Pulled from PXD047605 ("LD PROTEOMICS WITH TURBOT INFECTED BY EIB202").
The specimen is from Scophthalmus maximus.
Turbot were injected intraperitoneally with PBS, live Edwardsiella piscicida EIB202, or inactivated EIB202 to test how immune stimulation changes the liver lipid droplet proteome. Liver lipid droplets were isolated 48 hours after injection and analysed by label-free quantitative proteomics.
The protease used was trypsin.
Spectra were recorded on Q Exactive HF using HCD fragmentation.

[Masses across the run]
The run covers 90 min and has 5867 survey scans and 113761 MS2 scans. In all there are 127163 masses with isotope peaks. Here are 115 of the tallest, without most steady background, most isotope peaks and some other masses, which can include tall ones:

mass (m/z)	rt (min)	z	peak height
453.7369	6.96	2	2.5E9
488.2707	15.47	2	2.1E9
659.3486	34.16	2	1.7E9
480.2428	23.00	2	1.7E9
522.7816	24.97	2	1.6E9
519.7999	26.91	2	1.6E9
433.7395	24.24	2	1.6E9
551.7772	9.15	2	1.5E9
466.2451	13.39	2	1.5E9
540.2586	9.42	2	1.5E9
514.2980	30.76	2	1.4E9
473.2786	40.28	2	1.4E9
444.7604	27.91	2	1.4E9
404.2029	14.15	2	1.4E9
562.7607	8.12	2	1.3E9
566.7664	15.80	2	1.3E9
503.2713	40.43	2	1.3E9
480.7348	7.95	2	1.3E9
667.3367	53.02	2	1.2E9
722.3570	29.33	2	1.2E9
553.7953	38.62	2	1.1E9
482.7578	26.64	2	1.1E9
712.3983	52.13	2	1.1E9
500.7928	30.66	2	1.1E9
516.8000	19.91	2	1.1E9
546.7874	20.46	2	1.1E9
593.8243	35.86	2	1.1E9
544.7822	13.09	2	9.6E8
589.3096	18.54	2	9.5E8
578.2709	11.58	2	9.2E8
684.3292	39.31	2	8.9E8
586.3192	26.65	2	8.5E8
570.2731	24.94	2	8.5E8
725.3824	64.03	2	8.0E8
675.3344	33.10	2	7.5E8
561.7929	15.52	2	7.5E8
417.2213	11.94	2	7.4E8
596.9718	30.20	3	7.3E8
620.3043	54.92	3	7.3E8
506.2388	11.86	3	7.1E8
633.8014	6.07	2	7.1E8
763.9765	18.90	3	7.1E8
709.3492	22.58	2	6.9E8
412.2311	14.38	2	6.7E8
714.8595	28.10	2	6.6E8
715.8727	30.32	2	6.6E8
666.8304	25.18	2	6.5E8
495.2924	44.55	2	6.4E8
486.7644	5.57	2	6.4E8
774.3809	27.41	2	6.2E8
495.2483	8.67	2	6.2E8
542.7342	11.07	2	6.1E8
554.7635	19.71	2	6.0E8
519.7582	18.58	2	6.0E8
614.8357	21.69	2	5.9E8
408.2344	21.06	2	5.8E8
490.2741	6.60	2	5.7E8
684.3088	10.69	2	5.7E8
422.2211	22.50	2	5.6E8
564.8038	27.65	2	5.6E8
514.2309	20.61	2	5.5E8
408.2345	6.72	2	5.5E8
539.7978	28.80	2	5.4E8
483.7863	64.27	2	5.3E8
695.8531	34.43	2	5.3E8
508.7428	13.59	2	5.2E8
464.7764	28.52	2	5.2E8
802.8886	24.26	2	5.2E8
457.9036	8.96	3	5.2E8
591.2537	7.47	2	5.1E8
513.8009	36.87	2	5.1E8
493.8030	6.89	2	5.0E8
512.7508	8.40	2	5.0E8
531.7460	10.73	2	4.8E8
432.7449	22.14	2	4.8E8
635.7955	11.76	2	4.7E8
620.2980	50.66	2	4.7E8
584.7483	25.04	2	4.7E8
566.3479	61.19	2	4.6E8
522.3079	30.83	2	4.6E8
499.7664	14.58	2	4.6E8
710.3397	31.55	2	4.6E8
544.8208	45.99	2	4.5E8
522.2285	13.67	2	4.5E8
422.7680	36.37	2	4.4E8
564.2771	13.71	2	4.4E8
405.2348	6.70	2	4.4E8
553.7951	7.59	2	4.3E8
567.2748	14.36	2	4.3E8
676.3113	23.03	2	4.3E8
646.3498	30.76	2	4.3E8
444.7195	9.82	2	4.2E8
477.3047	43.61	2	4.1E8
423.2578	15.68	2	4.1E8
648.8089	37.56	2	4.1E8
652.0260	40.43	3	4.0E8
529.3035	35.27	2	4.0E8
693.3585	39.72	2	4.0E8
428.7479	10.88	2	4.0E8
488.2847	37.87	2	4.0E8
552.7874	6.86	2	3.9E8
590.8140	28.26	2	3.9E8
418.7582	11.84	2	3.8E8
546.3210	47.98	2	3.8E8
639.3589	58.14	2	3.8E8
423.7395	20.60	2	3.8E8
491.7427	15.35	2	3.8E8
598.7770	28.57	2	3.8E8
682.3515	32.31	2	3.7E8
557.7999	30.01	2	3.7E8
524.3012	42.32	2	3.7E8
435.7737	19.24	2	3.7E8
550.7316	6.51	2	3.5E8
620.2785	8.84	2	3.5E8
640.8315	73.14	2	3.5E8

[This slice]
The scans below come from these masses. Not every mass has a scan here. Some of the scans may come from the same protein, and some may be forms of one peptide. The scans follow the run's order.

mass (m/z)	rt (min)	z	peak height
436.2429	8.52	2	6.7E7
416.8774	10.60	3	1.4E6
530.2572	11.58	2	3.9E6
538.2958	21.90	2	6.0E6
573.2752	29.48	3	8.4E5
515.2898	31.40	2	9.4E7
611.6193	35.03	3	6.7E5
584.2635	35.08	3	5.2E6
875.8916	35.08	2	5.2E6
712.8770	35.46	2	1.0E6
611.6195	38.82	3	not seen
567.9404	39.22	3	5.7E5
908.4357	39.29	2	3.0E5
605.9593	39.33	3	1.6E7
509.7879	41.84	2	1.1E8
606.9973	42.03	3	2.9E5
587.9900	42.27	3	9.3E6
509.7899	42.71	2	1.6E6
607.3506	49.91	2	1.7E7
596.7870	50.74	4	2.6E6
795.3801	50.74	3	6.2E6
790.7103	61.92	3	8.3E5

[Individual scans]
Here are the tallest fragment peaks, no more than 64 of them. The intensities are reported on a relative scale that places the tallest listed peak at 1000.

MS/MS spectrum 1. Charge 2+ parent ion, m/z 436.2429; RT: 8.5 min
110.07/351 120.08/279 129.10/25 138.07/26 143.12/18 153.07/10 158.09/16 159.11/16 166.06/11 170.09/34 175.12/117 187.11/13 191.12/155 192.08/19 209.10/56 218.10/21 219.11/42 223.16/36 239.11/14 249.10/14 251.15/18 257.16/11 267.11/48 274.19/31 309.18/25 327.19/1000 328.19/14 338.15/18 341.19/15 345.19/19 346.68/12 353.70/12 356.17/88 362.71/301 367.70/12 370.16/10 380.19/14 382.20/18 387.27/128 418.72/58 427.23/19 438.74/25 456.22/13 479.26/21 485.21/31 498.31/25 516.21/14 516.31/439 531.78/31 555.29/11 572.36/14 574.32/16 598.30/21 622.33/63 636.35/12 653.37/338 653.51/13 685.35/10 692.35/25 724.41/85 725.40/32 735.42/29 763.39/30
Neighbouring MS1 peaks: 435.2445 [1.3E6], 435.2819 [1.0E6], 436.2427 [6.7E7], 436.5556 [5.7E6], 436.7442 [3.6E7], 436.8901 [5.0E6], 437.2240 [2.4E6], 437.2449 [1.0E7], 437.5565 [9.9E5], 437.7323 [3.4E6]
Fragment annotation: 110.07 imm. H; 120.08 imm. F; 158.09 y1-NH3; 175.12 y1; 191.12 a2; 209.10 internal AH; 219.11 b2; 239.11 internal HE-CO; 249.10 internal HE-H2O; 257.16 y2-NH3; 267.11 internal HE; 274.19 y2; 327.19 y5 2+; 353.70 y6-H2O 2+; 356.17 b3; 362.71 y6 2+; 380.19 internal HEL; 387.27 y3; 427.23 precursor-H2O 2+; 479.26 internal HELV; 485.21 b4; 498.31 y4-H2O; 516.31 y4; 598.30 b5; 636.35 y5-NH3; 653.37 y5; 724.41 y6
Candidates, best first:
1. FAHELVR	confident, 98%
From: Amine oxidase (F2P81_014458, A0A6A4SJ03)

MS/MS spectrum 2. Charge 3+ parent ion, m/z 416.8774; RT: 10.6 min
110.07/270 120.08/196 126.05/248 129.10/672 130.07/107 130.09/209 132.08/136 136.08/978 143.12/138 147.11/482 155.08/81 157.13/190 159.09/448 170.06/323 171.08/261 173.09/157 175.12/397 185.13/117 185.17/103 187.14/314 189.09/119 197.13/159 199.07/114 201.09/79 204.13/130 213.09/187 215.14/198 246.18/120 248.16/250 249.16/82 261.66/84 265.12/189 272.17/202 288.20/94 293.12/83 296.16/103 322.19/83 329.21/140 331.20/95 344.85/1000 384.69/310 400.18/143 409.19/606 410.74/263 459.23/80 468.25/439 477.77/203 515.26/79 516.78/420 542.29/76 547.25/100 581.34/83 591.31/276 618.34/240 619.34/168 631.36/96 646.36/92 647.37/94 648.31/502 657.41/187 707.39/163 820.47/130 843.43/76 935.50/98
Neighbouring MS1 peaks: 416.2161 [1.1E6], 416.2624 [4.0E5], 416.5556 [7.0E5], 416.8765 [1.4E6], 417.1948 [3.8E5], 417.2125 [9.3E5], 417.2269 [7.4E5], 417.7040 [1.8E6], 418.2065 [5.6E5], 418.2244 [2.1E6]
Fragment annotation: 136.08 imm. Y; 175.12 y1; 189.09 a2; 199.07 b2-H2O; 272.17 y2; 329.21 y6 2+; 344.85 y9 3+; 410.74 y7 2+; 468.25 y8 2+; 516.78 y9 2+; 657.41 y6; 820.47 y7; 935.50 y8
Candidates, best first:
1. ESPDYGSLKPR	confident, 99%
From: Amine oxidase (F2P81_014458, A0A6A4SJ03)

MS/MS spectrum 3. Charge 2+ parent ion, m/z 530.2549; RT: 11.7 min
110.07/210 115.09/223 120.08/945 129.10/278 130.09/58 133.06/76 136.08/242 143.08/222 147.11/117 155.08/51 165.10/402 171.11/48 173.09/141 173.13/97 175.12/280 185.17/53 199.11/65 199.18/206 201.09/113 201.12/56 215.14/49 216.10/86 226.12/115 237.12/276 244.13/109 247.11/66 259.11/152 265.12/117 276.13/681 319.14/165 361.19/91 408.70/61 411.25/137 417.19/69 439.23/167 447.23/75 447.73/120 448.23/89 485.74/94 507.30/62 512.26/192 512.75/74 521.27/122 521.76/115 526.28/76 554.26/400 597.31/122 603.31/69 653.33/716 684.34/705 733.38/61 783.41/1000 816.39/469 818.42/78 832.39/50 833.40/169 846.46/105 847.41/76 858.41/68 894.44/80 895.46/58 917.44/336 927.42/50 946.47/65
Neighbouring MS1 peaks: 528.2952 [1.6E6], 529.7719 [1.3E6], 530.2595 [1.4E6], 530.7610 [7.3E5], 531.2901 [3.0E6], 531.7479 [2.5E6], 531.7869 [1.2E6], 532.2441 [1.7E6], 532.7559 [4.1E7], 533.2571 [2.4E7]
Fragment annotation: 115.09 a2; 136.08 imm. Y; 143.08 b2; 175.12 y1; 226.12 b3-H2O; 244.13 b3; 408.70 y6 2+; 439.23 y3; 485.74 y8-H2O 2+; 554.26 y4; 653.33 y5; 816.39 y6; 917.44 y7
Candidates, best first:
1. AATYVDTYR	fairly confident, 90%
From: Amine oxidase (F2P81_014458, A0A6A4SJ03)

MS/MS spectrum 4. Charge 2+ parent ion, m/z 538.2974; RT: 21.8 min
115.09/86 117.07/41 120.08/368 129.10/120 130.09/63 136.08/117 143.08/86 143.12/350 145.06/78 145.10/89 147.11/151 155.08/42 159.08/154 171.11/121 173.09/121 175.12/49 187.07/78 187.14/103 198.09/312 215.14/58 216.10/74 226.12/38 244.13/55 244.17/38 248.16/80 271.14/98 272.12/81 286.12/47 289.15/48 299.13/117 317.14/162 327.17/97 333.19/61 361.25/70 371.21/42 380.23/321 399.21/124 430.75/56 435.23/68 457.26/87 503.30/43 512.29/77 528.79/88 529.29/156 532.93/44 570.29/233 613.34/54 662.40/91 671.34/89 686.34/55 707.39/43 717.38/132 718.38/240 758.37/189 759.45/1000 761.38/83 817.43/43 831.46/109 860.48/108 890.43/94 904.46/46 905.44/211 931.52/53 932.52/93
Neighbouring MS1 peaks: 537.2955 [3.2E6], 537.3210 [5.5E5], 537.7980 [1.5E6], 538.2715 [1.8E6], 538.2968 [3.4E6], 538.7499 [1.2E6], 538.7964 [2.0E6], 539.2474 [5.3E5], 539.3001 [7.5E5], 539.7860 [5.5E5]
Fragment annotation: 117.07 a2; 129.10 y1-H2O; 130.09 y1-NH3; 145.06 b2; 147.11 y1; 198.09 b3-H2O; 216.10 b3; 248.16 y2; 286.12 internal PGM; 289.15 a4; 299.13 b4-H2O; 317.14 b4; 327.17 internal ATPG; 361.25 y3; 380.23 y7 2+; 399.21 internal PGMI; 430.75 y8 2+; 457.26 y9-H2O 2+; 512.29 internal PGMII; 529.29 precursor-H2O 2+; 613.34 internal PGMIIT; 662.40 y6; 759.45 y7; 860.48 y8; 931.52 y9
Candidates, best first:
1. GSATPGMIITK	confident, 99%
From: Amine oxidase (F2P81_014458, A0A6A4SJ03)

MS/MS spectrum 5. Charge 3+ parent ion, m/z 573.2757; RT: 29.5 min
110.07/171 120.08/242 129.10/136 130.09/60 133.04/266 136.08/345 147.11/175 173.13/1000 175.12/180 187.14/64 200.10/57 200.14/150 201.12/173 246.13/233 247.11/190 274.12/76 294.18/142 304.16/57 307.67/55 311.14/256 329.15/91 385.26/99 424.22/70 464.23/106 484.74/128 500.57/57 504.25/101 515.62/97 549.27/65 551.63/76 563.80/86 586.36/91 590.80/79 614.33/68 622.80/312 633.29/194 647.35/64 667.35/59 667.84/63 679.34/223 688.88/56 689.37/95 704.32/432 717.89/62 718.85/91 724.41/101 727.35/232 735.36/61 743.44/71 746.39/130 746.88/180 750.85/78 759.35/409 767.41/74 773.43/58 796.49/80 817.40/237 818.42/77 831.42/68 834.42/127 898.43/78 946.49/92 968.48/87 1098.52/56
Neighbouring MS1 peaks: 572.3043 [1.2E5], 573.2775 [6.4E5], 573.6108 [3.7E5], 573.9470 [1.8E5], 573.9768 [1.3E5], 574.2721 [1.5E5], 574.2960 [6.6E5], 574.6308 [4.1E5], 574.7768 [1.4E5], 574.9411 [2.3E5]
Fragment annotation: 110.07 imm. H; 120.08 imm. F; 133.04 imm. C(cam); 173.13 a2; 175.12 y1; 201.12 b2; 385.26 y3; 484.74 y8 2+; 549.27 y9 2+; 590.80 y10-CH4SO 2+; 622.80 y10 2+; 679.34 y11 2+; 727.35 y12-CH4SO 2+; 750.85 y12-NH3 2+; 759.35 y12 2+; 767.41 y7-CH4SO; 831.42 y7; 968.48 y8
Candidates, best first:
1. SIC(+57.02)IFEHNM(+15.99)GQPLR	confident, 99%
From: Amine oxidase (F2P81_014458, A0A6A4SJ03)

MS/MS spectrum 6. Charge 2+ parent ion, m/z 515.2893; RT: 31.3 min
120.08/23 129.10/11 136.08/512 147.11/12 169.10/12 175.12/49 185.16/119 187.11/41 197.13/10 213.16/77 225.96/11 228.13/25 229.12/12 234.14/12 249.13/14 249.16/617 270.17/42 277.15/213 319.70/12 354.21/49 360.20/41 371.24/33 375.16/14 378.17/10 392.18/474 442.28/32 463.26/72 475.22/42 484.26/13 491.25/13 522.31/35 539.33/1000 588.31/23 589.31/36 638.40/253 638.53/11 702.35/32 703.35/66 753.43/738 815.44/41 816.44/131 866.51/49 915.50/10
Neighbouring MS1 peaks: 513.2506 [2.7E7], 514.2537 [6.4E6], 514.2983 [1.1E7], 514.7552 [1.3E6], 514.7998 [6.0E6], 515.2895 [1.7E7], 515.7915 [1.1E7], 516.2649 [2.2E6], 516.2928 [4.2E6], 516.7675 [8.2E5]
Fragment annotation: 136.08 imm. Y; 169.10 internal PA; 175.12 y1; 197.13 internal VP; 229.12 internal ID; 249.16 a2; 270.17 y5 2+; 277.15 b2; 319.70 y6 2+; 354.21 y3-NH3; 371.24 y3; 392.18 b3; 442.28 y4; 463.26 a4; 491.25 b4; 522.31 y5-NH3; 539.33 y5; 588.31 b5; 638.40 y6; 753.43 y7; 866.51 y8
Candidates, best first:
1. YIDVPAPVR	confident, 99%
From: Amine oxidase (F2P81_014458, A0A6A4SJ03)
Probably mixed in: LVLNIDNAR (2+, m/z 514.30): 213.16 b2; 360.20 y3; 475.22 y4; 702.35 y6; 815.44 y7

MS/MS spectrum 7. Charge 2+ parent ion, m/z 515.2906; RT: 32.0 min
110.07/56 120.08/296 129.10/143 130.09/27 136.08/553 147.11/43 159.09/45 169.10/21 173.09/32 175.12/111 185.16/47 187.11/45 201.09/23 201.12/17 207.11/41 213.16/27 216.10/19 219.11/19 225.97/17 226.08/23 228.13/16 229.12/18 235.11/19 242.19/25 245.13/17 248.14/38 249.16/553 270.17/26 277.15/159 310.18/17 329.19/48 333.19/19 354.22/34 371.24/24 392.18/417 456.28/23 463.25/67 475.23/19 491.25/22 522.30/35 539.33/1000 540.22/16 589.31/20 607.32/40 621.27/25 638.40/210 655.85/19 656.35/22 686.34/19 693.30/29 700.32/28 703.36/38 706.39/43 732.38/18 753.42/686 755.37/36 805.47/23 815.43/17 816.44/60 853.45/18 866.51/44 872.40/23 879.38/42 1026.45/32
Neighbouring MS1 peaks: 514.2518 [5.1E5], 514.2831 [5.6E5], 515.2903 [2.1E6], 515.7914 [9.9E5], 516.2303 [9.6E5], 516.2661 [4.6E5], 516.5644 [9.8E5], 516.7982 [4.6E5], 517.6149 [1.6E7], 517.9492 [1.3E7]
The same precursor as scan 6. The peaks in common include that scan's b4, y1, y3, y5, y5 2+, y6, y7 and y8.
Fragment annotation: 136.08 imm. Y; 169.10 internal PA; 175.12 y1; 201.12 internal ID-CO; 229.12 internal ID; 249.16 a2; 270.17 y5 2+; 277.15 b2; 354.22 y3-NH3; 371.24 y3; 392.18 b3; 463.25 a4; 491.25 b4; 522.30 y5-NH3; 539.33 y5; 638.40 y6; 753.42 y7; 866.51 y8
Candidates, best first:
1. YIDVPAPVR	confident, 99%
From: Amine oxidase (F2P81_014458, A0A6A4SJ03)

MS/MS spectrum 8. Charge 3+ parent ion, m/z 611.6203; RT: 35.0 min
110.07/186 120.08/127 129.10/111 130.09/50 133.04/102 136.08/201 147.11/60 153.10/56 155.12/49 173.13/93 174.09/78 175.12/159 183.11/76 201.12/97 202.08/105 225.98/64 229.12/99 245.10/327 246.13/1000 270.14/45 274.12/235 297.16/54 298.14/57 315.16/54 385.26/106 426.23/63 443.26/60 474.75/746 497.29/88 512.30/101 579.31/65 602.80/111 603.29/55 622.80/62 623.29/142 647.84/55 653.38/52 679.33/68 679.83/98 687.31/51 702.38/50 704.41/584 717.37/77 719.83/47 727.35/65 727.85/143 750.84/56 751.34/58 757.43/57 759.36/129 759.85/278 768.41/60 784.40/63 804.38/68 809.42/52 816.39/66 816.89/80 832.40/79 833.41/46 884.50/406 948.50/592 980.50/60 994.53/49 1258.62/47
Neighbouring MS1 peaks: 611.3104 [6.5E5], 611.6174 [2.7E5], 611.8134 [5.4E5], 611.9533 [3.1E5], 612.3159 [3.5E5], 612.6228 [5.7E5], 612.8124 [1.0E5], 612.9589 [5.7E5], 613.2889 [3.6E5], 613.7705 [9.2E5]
Fragment annotation: 110.07 imm. H; 120.08 imm. F; 133.04 imm. C(cam); 174.09 a2; 175.12 y1; 202.08 b2; 297.16 b3-H2O; 298.14 b3-NH3; 315.16 b3; 385.26 y3; 623.29 y10 2+; 653.38 y6-CH4SO; 679.83 y11 2+; 717.37 y6; 727.85 y12-CH4SO 2+; 750.84 y12-H2O 2+; 751.34 y12-NH3 2+; 759.85 y12 2+; 816.39 y13 2+; 816.89 y13 2+ isotope; 832.40 y7
Candidates, best first:
1. NSIC(+57.02)IFEHN(+0.98)M(+15.99)GQPLR	confident, 98%
From: Amine oxidase (F2P81_014458, A0A6A4SJ03)

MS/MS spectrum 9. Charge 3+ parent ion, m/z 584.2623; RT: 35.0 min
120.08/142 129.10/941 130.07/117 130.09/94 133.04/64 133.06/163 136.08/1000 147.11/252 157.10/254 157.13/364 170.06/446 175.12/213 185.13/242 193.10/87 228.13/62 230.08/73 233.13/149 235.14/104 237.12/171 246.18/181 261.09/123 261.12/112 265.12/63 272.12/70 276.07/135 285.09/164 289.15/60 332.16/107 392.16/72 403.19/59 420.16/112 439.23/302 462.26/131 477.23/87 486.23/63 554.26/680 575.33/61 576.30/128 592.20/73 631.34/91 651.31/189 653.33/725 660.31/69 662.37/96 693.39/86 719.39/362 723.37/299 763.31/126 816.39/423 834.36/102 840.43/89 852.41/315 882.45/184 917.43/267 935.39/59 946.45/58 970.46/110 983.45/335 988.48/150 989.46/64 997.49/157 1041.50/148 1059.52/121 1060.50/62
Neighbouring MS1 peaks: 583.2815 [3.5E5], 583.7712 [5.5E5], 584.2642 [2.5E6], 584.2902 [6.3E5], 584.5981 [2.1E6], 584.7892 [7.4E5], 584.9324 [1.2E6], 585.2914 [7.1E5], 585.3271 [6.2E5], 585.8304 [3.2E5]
Against scan 3, this peptide measures about 691.27 Da heavier. Shared peaks include scan 3's y1, y3, y4, y5 and y6. Moved by the same mass: that scan's b3 to 935.39 (b9 here).
Fragment annotation: 129.10 a2; 133.04 imm. C(cam); 136.08 imm. Y; 157.10 b2; 175.12 y1; 233.13 internal PY-CO; 237.12 internal TY-CO; 261.12 internal PY; 265.12 internal TY; 272.12 b3; 276.07 internal DC(+57.02); 332.16 internal PYA; 403.19 internal PYAA; 439.23 y3; 486.23 y8-NH3 2+; 554.26 y4; 651.31 y11-H2O 2+; 653.33 y5; 763.31 b7; 816.39 y6; 935.39 b9; 970.46 y8-H2O; 988.48 y8; 1041.50 y9-H2O; 1059.52 y9
Candidates, best first:
1. GVDC(+57.02)PYAATYVDTYR	confident, 99%
From: Amine oxidase (F2P81_014458, A0A6A4SJ03)
Probably mixed in: ALMEFVENSK (2+, m/z 584.29): 147.11 y1; 185.13 b2; 477.23 y4; 576.30 y5; 723.37 y6; 852.41 y7; 983.45 y8

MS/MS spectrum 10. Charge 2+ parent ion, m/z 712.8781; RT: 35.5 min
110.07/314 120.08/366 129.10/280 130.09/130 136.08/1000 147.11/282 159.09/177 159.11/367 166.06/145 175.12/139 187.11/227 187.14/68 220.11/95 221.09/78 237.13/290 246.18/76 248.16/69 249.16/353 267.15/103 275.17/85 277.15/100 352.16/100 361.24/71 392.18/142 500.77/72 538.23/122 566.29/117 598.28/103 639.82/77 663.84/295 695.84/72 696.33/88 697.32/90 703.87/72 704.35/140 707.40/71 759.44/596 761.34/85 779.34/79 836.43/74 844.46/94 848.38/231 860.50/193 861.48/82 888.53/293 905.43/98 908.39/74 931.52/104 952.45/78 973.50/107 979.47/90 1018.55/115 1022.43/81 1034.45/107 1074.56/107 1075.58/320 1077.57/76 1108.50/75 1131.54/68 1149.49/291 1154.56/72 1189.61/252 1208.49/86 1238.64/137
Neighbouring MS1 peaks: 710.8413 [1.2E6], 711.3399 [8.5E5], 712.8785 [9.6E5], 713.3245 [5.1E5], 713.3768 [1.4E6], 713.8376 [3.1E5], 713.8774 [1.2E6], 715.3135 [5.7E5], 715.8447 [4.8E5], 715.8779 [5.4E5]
Compared with scan 4, the neutral mass is about 349.16 Da heavier. Shared peaks include that scan's y1, y2, y3, y7, y8 and y9.
Fragment annotation: 129.10 y1-H2O; 130.09 y1-NH3; 136.08 imm. Y; 147.11 y1; 159.11 a2; 187.11 b2; 248.16 y2; 361.24 y3; 500.77 y10-H2O 2+; 703.87 precursor-H2O 2+; 759.44 y7; 860.50 y8; 931.52 y9; 1018.55 y10; 1075.58 y11; 1238.64 y12
Candidates, best first:
1. SVYGSATPGMIITK	confident, 99%
From: Amine oxidase (F2P81_014458, A0A6A4SJ03)

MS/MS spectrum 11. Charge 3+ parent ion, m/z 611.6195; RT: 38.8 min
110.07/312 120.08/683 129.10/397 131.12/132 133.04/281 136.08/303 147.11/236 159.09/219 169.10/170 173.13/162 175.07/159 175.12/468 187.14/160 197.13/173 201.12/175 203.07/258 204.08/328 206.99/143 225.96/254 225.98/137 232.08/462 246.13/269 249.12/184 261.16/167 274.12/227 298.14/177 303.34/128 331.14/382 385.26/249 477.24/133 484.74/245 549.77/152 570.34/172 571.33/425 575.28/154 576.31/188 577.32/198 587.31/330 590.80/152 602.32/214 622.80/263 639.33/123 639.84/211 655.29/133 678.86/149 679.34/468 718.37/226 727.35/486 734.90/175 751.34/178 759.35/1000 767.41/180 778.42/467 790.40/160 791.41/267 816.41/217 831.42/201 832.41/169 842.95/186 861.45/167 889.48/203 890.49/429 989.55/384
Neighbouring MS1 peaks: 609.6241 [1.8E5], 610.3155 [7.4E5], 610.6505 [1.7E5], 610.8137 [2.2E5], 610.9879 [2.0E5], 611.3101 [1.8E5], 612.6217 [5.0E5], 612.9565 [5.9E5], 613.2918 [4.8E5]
Relative to scan 5, the neutral mass is about 115.03 Da heavier. Shared peaks include that scan's y1, y3, y7, y8 2+, y10 2+, y11 2+ and y12 2+.
Fragment annotation: 110.07 imm. H; 120.08 imm. F; 133.04 imm. C(cam); 175.07 a2; 175.12 y1; 203.07 b2; 298.14 b3-H2O; 385.26 y3; 484.74 y8 2+; 570.34 y5; 622.80 y10 2+; 679.34 y11 2+; 727.35 y12-CH4SO 2+; 759.35 y12 2+; 767.41 y7-CH4SO; 831.42 y7
Candidates, best first:
1. N(+0.98)SIC(+57.02)IFEHNM(+15.99)GQPLR	fairly confident, 90%
From: Amine oxidase (F2P81_014458, A0A6A4SJ03)

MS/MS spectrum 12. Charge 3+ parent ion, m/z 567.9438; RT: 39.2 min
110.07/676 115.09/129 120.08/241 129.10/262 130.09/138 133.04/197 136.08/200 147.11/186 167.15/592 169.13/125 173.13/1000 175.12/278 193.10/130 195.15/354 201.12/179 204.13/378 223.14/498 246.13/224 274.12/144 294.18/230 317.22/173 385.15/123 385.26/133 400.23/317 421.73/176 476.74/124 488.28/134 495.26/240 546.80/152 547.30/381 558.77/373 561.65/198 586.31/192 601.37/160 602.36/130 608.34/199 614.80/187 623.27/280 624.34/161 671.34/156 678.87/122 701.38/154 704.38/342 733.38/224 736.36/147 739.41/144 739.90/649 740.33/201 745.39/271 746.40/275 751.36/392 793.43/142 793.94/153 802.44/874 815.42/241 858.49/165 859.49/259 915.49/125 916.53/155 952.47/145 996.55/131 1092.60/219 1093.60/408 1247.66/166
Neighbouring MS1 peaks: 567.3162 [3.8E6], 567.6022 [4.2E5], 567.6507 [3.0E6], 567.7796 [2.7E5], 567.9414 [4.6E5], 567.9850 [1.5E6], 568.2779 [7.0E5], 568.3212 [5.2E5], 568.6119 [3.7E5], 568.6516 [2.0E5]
Against scan 5, the neutral mass is about 16.00 Da lighter. Recurring here: scan 5's b2, y1 and y3. Moved by the same mass, divided by the ion's charge: scan 5's y7 to 815.42, y8 to 952.47, y8 2+ to 476.74, y10 2+ to 614.80, y11 2+ to 671.34.
Fragment annotation: 110.07 imm. H; 120.08 imm. F; 133.04 imm. C(cam); 173.13 a2; 175.12 y1; 201.12 b2; 385.26 y3; 476.74 y8 2+; 614.80 y10 2+; 671.34 y11 2+; 701.38 y6; 751.36 y12 2+; 815.42 y7; 952.47 y8
Candidates, best first:
1. SIC(+57.02)IFEHNMGQPLR	confident, 99%
From: Amine oxidase (F2P81_014458, A0A6A4SJ03)

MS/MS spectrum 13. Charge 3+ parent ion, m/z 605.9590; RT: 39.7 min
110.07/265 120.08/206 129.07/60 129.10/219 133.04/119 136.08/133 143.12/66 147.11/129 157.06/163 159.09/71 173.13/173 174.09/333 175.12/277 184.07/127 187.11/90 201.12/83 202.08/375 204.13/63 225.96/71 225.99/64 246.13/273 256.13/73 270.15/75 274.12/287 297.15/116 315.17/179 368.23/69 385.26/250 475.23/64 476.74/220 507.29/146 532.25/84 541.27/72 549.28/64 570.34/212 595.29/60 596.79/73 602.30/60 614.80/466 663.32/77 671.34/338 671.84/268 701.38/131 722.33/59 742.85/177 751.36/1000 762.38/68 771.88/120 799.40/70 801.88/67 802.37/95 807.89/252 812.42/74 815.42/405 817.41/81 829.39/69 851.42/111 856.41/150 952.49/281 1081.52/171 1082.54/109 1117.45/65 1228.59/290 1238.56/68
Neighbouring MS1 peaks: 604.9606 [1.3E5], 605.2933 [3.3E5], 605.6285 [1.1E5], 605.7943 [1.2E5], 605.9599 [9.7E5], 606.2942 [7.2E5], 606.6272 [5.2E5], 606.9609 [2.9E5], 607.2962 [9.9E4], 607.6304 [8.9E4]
Relative to scan 12, this peptide measures about 114.05 Da heavier. Recurring here: scan 12's y3, y6, y7, y8, y8 2+, y10 2+, y11 2+ and y12 2+. Shifted by that mass: scan 12's b2 to 315.17 (b3 here).
Fragment annotation: 110.07 imm. H; 120.08 imm. F; 133.04 imm. C(cam); 173.13 internal SI-CO; 174.09 a2; 175.12 y1; 184.07 b2-H2O; 201.12 internal SI; 202.08 b2; 246.13 internal IC(+57.02)-CO; 274.12 internal IC(+57.02); 297.15 b3-H2O; 315.17 b3; 368.23 y3-NH3; 385.26 y3; 476.74 y8 2+; 532.25 y9-H2O 2+; 541.27 y9 2+; 570.34 y5; 614.80 y10 2+; 671.34 y11 2+; 701.38 y6; 742.85 y12-NH3 2+; 751.36 y12 2+; 807.89 y13 2+; 815.42 y7; 851.42 y14 2+; 952.49 y8; 1081.52 y9; 1228.59 y10
Candidates, best first:
1. NSIC(+57.02)IFEHNMGQPLR	confident, 99%
From: Amine oxidase (F2P81_014458, A0A6A4SJ03)

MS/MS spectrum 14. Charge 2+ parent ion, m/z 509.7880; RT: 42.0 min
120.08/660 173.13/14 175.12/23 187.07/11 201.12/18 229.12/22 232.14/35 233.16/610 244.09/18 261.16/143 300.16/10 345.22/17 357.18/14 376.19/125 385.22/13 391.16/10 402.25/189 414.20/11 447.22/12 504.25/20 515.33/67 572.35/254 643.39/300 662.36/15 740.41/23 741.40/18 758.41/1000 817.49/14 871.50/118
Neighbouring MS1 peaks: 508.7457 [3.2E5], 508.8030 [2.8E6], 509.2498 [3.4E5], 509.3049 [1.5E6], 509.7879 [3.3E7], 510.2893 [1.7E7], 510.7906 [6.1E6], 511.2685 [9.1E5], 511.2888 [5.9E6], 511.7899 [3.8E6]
Fragment annotation: 120.08 imm. F; 175.12 y1; 187.07 internal DA; 201.12 internal LD-CO; 229.12 internal LD; 232.14 y2; 233.16 a2; 244.09 internal DAG; 261.16 b2; 300.16 internal LDA; 345.22 y3; 357.18 internal LDAG; 376.19 b3; 385.22 y4-NH3; 402.25 y4; 447.22 b4; 504.25 b5; 515.33 y5; 572.35 y6; 643.39 y7; 740.41 y8-H2O; 758.41 y8; 871.50 y9
Candidates, best first:
1. FLDAGIGIGR	confident, 99%
From: Amine oxidase (F2P81_014458, A0A6A4SJ03)

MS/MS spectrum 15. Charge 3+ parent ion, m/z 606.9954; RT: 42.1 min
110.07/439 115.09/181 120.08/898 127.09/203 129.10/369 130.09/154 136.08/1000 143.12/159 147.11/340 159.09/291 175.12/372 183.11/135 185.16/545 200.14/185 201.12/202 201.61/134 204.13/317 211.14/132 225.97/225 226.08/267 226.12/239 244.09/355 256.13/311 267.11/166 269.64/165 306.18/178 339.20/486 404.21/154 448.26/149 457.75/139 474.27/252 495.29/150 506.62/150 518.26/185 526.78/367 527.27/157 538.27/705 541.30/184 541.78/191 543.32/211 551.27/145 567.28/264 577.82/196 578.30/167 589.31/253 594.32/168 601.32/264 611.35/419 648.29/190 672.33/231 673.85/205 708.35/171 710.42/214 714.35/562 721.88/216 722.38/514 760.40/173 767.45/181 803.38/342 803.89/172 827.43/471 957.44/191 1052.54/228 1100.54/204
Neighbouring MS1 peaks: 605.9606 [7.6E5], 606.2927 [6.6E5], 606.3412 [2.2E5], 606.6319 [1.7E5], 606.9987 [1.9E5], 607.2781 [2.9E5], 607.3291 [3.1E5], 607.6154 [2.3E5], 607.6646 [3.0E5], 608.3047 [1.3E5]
Fragment annotation: 120.08 imm. F; 129.10 y1-H2O; 130.09 y1-NH3; 136.08 imm. Y; 147.11 y1; 204.13 y2; 256.13 b2-NH3; 306.18 b5 2+; 339.20 internal PLQ; 404.21 y4; 518.26 y9-NH3 2+; 526.78 y9 2+; 567.28 y5; 594.32 b5-NH3; 601.32 precursor-NH3 3+; 611.35 b5; 710.42 b6; 714.35 y6; 767.45 b7; 827.43 y7; 1052.54 y9
Candidates, best first:
1. (+57.02)-SKPLQVGPQLFYAEGK	leaning, 70%
2. another sequence or form	doubtful, 30%
From: Amine oxidase (F2P81_014458, A0A6A4SJ03), if the peptide is right

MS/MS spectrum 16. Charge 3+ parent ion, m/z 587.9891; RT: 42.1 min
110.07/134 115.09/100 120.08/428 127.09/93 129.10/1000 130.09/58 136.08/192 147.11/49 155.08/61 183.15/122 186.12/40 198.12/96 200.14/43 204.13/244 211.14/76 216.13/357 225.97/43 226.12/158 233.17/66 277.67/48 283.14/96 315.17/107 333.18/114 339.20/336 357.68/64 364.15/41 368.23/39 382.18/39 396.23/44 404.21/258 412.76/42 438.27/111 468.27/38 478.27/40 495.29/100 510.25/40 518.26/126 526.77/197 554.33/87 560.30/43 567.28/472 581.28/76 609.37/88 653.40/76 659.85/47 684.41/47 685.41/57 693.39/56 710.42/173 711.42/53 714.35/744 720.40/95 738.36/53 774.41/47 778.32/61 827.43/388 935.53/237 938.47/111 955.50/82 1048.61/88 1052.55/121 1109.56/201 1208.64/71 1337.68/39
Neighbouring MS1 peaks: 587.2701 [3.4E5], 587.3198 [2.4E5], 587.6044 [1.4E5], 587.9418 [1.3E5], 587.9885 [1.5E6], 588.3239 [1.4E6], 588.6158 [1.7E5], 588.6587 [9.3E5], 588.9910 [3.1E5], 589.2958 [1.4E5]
Fragment annotation: 120.08 imm. F; 127.09 internal GP-CO; 129.10 y1-H2O; 130.09 y1-NH3; 136.08 imm. Y; 147.11 y1; 155.08 internal GP; 183.15 internal PL-CO; 186.12 y2-H2O; 198.12 b2-H2O; 204.13 y2; 211.14 internal PL; 216.13 b2; 226.12 internal PQ; 277.67 b5 2+; 283.14 internal GPQ; 315.17 y3-H2O; 333.18 y3; 339.20 internal PLQ; 357.68 y6 2+; 364.15 internal YAE; 382.18 internal FYA; 396.23 internal GPQL; 404.21 y4; 438.27 internal PLQV; 468.27 b9 2+; 495.29 internal PLQVG; 518.26 y9-NH3 2+; 526.77 y9 2+; 554.33 b5; 567.28 y5; 653.40 b6; 659.85 y12-H2O 2+; 693.39 b7-NH3; 710.42 b7; 714.35 y6; 827.43 y7; 935.53 b9; 938.47 y8-NH3; 955.50 y8; 1048.61 b10; 1052.55 y9; 1109.56 y10; 1208.64 y11
Candidates, best first:
1. SKPLQVGPQLFYAEGK	confident, 99%
From: Amine oxidase (F2P81_014458, A0A6A4SJ03)

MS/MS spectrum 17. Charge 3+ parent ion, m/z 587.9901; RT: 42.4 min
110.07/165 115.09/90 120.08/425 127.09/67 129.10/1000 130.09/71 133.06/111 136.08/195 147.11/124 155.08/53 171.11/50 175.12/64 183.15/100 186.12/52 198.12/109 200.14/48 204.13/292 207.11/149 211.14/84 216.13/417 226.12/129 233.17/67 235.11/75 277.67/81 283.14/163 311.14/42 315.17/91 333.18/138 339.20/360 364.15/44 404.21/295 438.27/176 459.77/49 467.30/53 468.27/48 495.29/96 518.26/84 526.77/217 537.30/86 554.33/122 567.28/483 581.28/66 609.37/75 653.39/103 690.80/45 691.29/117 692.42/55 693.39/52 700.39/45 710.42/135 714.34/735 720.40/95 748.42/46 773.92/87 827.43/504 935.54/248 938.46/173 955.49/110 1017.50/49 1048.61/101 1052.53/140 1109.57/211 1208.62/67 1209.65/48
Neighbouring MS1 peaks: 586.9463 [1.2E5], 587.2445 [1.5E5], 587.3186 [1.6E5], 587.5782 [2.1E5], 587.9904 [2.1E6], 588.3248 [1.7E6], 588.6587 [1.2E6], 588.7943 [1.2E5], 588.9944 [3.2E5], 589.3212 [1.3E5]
Same precursor as scan 16 and at about the same time. The peaks in common include that scan's y5, y6, y7, y8, y9, y9 2+, y10 and y11.
Fragment annotation: 120.08 imm. F; 127.09 internal GP-CO; 129.10 y1-H2O; 130.09 y1-NH3; 136.08 imm. Y; 147.11 y1; 155.08 internal GP; 183.15 internal PL-CO; 186.12 y2-H2O; 198.12 b2-H2O; 204.13 y2; 207.11 internal YA-CO; 211.14 internal PL; 216.13 b2; 226.12 internal PQ; 235.11 internal YA; 277.67 b5 2+; 283.14 internal GPQ; 311.14 internal FY; 315.17 y3-H2O; 333.18 y3; 339.20 internal PLQ; 364.15 internal YAE; 404.21 y4; 438.27 internal PLQV; 467.30 internal KPLQ; 468.27 b9 2+; 495.29 internal PLQVG; 518.26 y9-NH3 2+; 526.77 y9 2+; 537.30 b5-NH3; 554.33 b5; 567.28 y5; 653.39 b6; 693.39 b7-NH3; 710.42 b7; 714.34 y6; 773.92 y14 2+; 827.43 y7; 935.54 b9; 938.46 y8-NH3; 955.49 y8; 1048.61 b10; 1052.53 y9; 1109.57 y10; 1208.62 y11
Candidates, best first:
1. SKPLQVGPQLFYAEGK	confident, 99%
From: Amine oxidase (F2P81_014458, A0A6A4SJ03)

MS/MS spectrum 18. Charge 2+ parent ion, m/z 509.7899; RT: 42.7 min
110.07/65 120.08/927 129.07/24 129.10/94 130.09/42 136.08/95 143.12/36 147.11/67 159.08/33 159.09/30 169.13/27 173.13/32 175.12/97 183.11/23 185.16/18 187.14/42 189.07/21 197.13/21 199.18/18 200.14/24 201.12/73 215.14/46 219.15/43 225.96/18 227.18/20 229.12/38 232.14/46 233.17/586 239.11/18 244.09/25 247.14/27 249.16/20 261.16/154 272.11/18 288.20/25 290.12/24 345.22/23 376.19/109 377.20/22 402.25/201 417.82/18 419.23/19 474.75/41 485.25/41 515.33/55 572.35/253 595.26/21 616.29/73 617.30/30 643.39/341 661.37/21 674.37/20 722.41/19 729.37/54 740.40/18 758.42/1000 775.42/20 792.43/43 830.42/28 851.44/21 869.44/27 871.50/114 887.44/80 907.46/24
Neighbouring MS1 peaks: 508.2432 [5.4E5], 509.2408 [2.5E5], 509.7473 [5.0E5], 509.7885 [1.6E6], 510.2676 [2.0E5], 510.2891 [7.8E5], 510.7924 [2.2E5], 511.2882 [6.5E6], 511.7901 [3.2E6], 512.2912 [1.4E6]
Same precursor as scan 14. The peaks in common include that scan's y2, y3, y4, y5, y6, y7, y8 and y9.
Fragment annotation: 120.08 imm. F; 129.07 internal AG; 175.12 y1; 201.12 internal LD-CO; 229.12 internal LD; 232.14 y2; 233.17 a2; 244.09 internal DAG; 261.16 b2; 345.22 y3; 376.19 b3; 402.25 y4; 515.33 y5; 572.35 y6; 643.39 y7; 740.40 y8-H2O; 758.42 y8; 871.50 y9
Candidates, best first:
1. FLDAGIGIGR	confident, 99%
From: Amine oxidase (F2P81_014458, A0A6A4SJ03)

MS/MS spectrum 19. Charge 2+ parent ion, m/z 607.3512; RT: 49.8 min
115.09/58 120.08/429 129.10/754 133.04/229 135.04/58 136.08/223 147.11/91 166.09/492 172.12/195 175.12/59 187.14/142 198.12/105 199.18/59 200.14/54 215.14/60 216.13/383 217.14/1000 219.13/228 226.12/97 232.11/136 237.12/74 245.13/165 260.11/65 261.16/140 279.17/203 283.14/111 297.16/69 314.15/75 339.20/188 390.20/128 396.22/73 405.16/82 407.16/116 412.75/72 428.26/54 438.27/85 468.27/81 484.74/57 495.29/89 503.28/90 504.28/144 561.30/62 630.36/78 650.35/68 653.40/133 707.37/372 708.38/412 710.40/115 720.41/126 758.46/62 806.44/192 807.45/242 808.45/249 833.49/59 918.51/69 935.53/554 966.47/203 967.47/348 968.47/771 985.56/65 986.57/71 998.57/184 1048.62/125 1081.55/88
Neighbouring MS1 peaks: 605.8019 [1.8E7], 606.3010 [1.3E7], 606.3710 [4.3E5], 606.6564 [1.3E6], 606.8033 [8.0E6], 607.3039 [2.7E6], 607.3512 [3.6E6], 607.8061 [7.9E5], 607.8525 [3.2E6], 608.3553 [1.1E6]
Relative to scan 16, this peptide measures about 548.26 Da lighter. Shared peaks include that scan's b2, b6, b9, b9 2+ and b10. Moved by the same mass: that scan's y6 to 166.09 (y1 here), y7 to 279.17 (y2 here), y9 to 504.28 (y4 here), y10 to 561.30 (y5 here).
Fragment annotation: 120.08 imm. F; 166.09 y1; 198.12 b2-H2O; 216.13 b2; 279.17 y2; 283.14 internal GPQ; 339.20 internal PLQ; 390.20 y3-NH3; 396.22 internal GPQL; 438.27 internal PLQV; 468.27 b9 2+; 495.29 internal PLQVG; 504.28 y4; 561.30 y5; 653.40 b6; 918.51 b9-NH3; 935.53 b9; 998.57 y9; 1048.62 b10
Candidates, best first:
1. SKPLQVGPQLF	confident, 98%
From: Amine oxidase (F2P81_014458, A0A6A4SJ03)

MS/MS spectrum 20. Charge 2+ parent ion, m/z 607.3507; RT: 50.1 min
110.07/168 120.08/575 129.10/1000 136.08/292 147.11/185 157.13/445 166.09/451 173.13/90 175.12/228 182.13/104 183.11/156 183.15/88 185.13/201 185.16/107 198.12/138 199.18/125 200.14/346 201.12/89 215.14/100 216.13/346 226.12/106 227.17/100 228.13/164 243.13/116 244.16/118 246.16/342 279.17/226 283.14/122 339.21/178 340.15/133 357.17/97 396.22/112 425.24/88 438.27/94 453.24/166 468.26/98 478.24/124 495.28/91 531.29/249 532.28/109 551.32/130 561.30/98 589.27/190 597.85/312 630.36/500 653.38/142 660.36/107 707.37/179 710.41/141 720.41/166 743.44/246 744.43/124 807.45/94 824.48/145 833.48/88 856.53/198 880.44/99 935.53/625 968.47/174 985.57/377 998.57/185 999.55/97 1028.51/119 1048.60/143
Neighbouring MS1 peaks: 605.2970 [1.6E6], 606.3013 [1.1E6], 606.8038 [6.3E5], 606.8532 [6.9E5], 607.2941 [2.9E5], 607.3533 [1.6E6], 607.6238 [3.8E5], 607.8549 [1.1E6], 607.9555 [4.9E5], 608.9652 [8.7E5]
The same precursor as scan 19 and at about the same time. Shared peaks include that scan's b2, b9, b9 2+, y1, y2, y5 and y9.
Fragment annotation: 120.08 imm. F; 166.09 y1; 198.12 b2-H2O; 216.13 b2; 279.17 y2; 283.14 internal GPQ; 396.22 internal GPQL; 438.27 internal PLQV; 468.26 b9 2+; 561.30 y5; 660.36 y6; 710.41 b7; 935.53 b9; 998.57 y9; 1048.60 b10
Candidates, best first:
1. SKPLQVGPQLF	confident, 99%
From: Amine oxidase (F2P81_014458, A0A6A4SJ03)

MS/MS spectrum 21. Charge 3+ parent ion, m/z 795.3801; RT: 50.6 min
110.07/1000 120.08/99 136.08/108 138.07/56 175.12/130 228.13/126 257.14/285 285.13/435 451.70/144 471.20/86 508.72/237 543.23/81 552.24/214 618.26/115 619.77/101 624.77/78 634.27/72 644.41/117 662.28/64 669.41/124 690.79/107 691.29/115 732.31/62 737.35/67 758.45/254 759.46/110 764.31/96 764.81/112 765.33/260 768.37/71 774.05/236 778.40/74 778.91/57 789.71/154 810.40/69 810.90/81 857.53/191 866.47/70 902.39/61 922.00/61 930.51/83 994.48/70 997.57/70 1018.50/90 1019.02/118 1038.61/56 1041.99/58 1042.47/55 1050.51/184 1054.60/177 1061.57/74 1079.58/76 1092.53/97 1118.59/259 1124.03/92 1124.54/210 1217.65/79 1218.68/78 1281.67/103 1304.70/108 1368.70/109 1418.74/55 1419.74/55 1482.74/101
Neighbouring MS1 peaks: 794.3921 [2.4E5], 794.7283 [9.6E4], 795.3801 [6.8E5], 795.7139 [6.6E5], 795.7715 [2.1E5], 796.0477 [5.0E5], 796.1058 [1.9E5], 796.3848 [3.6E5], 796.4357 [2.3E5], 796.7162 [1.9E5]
Fragment annotation: 110.07 imm. H; 120.08 imm. F; 136.08 imm. Y; 175.12 y1; 257.14 a2; 285.13 b2; 451.70 b7 2+; 471.20 b4; 508.72 b8 2+; 543.23 b9-H2O 2+; 552.24 b9 2+; 618.26 b5; 624.77 b10-H2O 2+; 644.41 y6; 662.28 b11 2+; 690.79 b12 2+; 691.29 b12 2+ isotope; 758.45 y7; 764.31 b13 2+; 764.81 b13 2+ isotope; 765.33 b6; 774.05 precursor-CH4SO 3+; 778.40 y15-CH4SO 2+; 789.71 precursor-NH3 3+; 810.40 y15 2+; 810.90 y15 2+ isotope; 857.53 y8; 902.39 b7; 997.57 y10-CH4SO; 1018.50 y19-CH4SO 2+; 1041.99 y19-NH3 2+; 1050.51 y19 2+; 1054.60 y11-CH4SO; 1061.57 y10; 1118.59 y11; 1124.03 y20 2+; 1124.54 y20 2+ isotope; 1281.67 y12; 1304.70 y13-CH4SO; 1368.70 y13; 1418.74 y14-CH4SO; 1419.74 y14-CH4SO isotope; 1482.74 y14
Candidates, best first:
1. HFADFFHNSYGGM(+15.99)VNSALVVR	confident, 99%
From: Amine oxidase (F2P81_014458, A0A6A4SJ03)

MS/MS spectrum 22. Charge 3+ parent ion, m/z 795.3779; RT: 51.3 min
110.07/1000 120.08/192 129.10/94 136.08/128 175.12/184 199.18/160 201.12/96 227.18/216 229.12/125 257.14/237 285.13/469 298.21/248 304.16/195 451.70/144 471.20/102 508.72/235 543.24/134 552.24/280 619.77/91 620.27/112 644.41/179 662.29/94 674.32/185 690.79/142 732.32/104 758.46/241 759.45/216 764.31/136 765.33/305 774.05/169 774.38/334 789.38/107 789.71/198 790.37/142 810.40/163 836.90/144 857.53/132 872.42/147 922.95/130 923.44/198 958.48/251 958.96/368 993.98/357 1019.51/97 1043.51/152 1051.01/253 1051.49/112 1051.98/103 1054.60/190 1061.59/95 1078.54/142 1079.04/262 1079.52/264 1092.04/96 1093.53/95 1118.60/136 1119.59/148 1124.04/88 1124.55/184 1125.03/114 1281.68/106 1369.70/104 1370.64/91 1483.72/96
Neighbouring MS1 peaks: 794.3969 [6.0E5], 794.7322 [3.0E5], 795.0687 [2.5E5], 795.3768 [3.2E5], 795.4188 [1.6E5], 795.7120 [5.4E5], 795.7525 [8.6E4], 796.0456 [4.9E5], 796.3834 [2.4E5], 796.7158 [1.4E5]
Same precursor as scan 21. Recurring here: scan 21's y6, y7, y8, y10, y11, y12, y15 2+ and y20 2+.
Fragment annotation: 110.07 imm. H; 120.08 imm. F; 136.08 imm. Y; 175.12 y1; 257.14 a2; 285.13 b2; 451.70 b7 2+; 471.20 b4; 508.72 b8 2+; 543.24 b9-H2O 2+; 552.24 b9 2+; 644.41 y6; 662.29 b11 2+; 690.79 b12 2+; 758.46 y7; 764.31 b13 2+; 765.33 b6; 774.05 precursor-CH4SO 3+; 774.38 precursor-CH4SO 3+ isotope; 789.38 precursor-H2O 3+; 789.71 precursor-NH3 3+; 810.40 y15 2+; 857.53 y8; 1054.60 y11-CH4SO; 1061.59 y10; 1092.04 y20-CH4SO 2+; 1118.60 y11; 1124.04 y20 2+; 1124.55 y20 2+ isotope; 1281.68 y12
Candidates, best first:
1. HFADFFHNSYGGM(+15.99)VNSALVVR	confident, 99%
From: Amine oxidase (F2P81_014458, A0A6A4SJ03)

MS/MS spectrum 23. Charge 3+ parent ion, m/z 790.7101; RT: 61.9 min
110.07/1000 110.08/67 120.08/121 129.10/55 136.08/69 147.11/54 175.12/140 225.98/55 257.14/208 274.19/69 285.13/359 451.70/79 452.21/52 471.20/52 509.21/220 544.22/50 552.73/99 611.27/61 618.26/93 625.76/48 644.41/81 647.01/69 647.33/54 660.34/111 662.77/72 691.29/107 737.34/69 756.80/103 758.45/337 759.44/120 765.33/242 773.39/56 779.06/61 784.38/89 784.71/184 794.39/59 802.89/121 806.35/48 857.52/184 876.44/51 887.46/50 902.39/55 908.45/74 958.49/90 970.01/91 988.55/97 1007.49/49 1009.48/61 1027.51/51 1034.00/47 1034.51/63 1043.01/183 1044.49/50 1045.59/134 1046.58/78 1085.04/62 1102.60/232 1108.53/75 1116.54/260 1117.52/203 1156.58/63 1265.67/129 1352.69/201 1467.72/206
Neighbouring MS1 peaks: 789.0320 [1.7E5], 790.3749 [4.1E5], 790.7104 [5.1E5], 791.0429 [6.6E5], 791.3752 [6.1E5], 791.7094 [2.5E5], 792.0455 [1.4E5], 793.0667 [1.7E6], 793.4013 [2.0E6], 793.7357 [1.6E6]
Fragment annotation: 110.07 imm. H; 120.08 imm. F; 136.08 imm. Y; 175.12 y1; 257.14 a2; 274.19 y2; 285.13 b2; 451.70 b7 2+; 471.20 b4; 509.21 b8 2+; 544.22 b9-NH3 2+; 552.73 b9 2+; 618.26 b5; 625.76 b10-NH3 2+; 644.41 y6; 662.77 b11 2+; 691.29 b12 2+; 737.34 a6; 756.80 b13 2+; 758.45 y7; 765.33 b6; 784.38 precursor-H2O 3+; 784.71 precursor-NH3 3+; 794.39 y15-NH3 2+; 802.89 y15 2+; 806.35 b14 2+; 857.52 y8; 876.44 y16 2+; 902.39 b7; 988.55 y9; 1007.49 y18 2+; 1034.00 y19-H2O 2+; 1043.01 y19 2+; 1045.59 y10; 1102.60 y11; 1116.54 y20 2+; 1265.67 y12; 1352.69 y13; 1467.72 y14
Candidates, best first:
1. HFADFFHN(+0.98)SYGGMVNSALVVR as its M+1 isotope	fairly confident, 90%
From: Amine oxidase (F2P81_014458, A0A6A4SJ03)

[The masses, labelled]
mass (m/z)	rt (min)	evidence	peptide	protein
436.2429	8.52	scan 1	FAHELVR	Amine oxidase (A0A6A4SJ03)
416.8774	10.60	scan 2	ESPDYGSLKPR	Amine oxidase (A0A6A4SJ03)
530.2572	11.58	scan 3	AATYVDTYR	Amine oxidase (A0A6A4SJ03)
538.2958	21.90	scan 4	GSATPGMIITK	Amine oxidase (A0A6A4SJ03)
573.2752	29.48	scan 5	SIC(+57.02)IFEHNM(+15.99)GQPLR	Amine oxidase (A0A6A4SJ03)
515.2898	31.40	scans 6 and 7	YIDVPAPVR	Amine oxidase (A0A6A4SJ03)
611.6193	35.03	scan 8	NSIC(+57.02)IFEHN(+0.98)M(+15.99)GQPLR	Amine oxidase (A0A6A4SJ03)
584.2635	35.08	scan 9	GVDC(+57.02)PYAATYVDTYR	Amine oxidase (A0A6A4SJ03)
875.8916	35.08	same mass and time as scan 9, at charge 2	GVDC(+57.02)PYAATYVDTYR	Amine oxidase (A0A6A4SJ03)
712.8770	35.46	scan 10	SVYGSATPGMIITK	Amine oxidase (A0A6A4SJ03)
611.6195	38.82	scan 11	N(+0.98)SIC(+57.02)IFEHNM(+15.99)GQPLR	Amine oxidase (A0A6A4SJ03)
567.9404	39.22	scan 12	SIC(+57.02)IFEHNMGQPLR	Amine oxidase (A0A6A4SJ03)
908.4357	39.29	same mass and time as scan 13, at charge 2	NSIC(+57.02)IFEHNMGQPLR	Amine oxidase (A0A6A4SJ03)
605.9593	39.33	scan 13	NSIC(+57.02)IFEHNMGQPLR	Amine oxidase (A0A6A4SJ03)
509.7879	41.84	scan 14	FLDAGIGIGR	Amine oxidase (A0A6A4SJ03)
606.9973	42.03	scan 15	(+57.02)-SKPLQVGPQLFYAEGK (uncertain)	Amine oxidase (A0A6A4SJ03), if the peptide is right
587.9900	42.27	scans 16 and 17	SKPLQVGPQLFYAEGK	Amine oxidase (A0A6A4SJ03)
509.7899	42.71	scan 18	FLDAGIGIGR	Amine oxidase (A0A6A4SJ03)
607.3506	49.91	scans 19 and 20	SKPLQVGPQLF	Amine oxidase (A0A6A4SJ03)
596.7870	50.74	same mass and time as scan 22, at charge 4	HFADFFHNSYGGM(+15.99)VNSALVVR	Amine oxidase (A0A6A4SJ03)
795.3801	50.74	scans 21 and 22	HFADFFHNSYGGM(+15.99)VNSALVVR	Amine oxidase (A0A6A4SJ03)
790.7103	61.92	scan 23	HFADFFHN(+0.98)SYGGMVNSALVVR as its M+1 isotope	Amine oxidase (A0A6A4SJ03)

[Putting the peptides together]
- Scans 1, 2, 3, 4, 5, 6, 7, 8, 9, 10, 11, 12, 13, 14, 16, 17, 18, 19, 20, 21, 22 and 23: 13 peptides of Amine oxidase (F2P81_014458, A0A6A4SJ03). These scans cover residues 1544-1570, 1619-1673, 1676-1690 and 1692-1712 of its 2018 residues. Scan 15 may belong here too.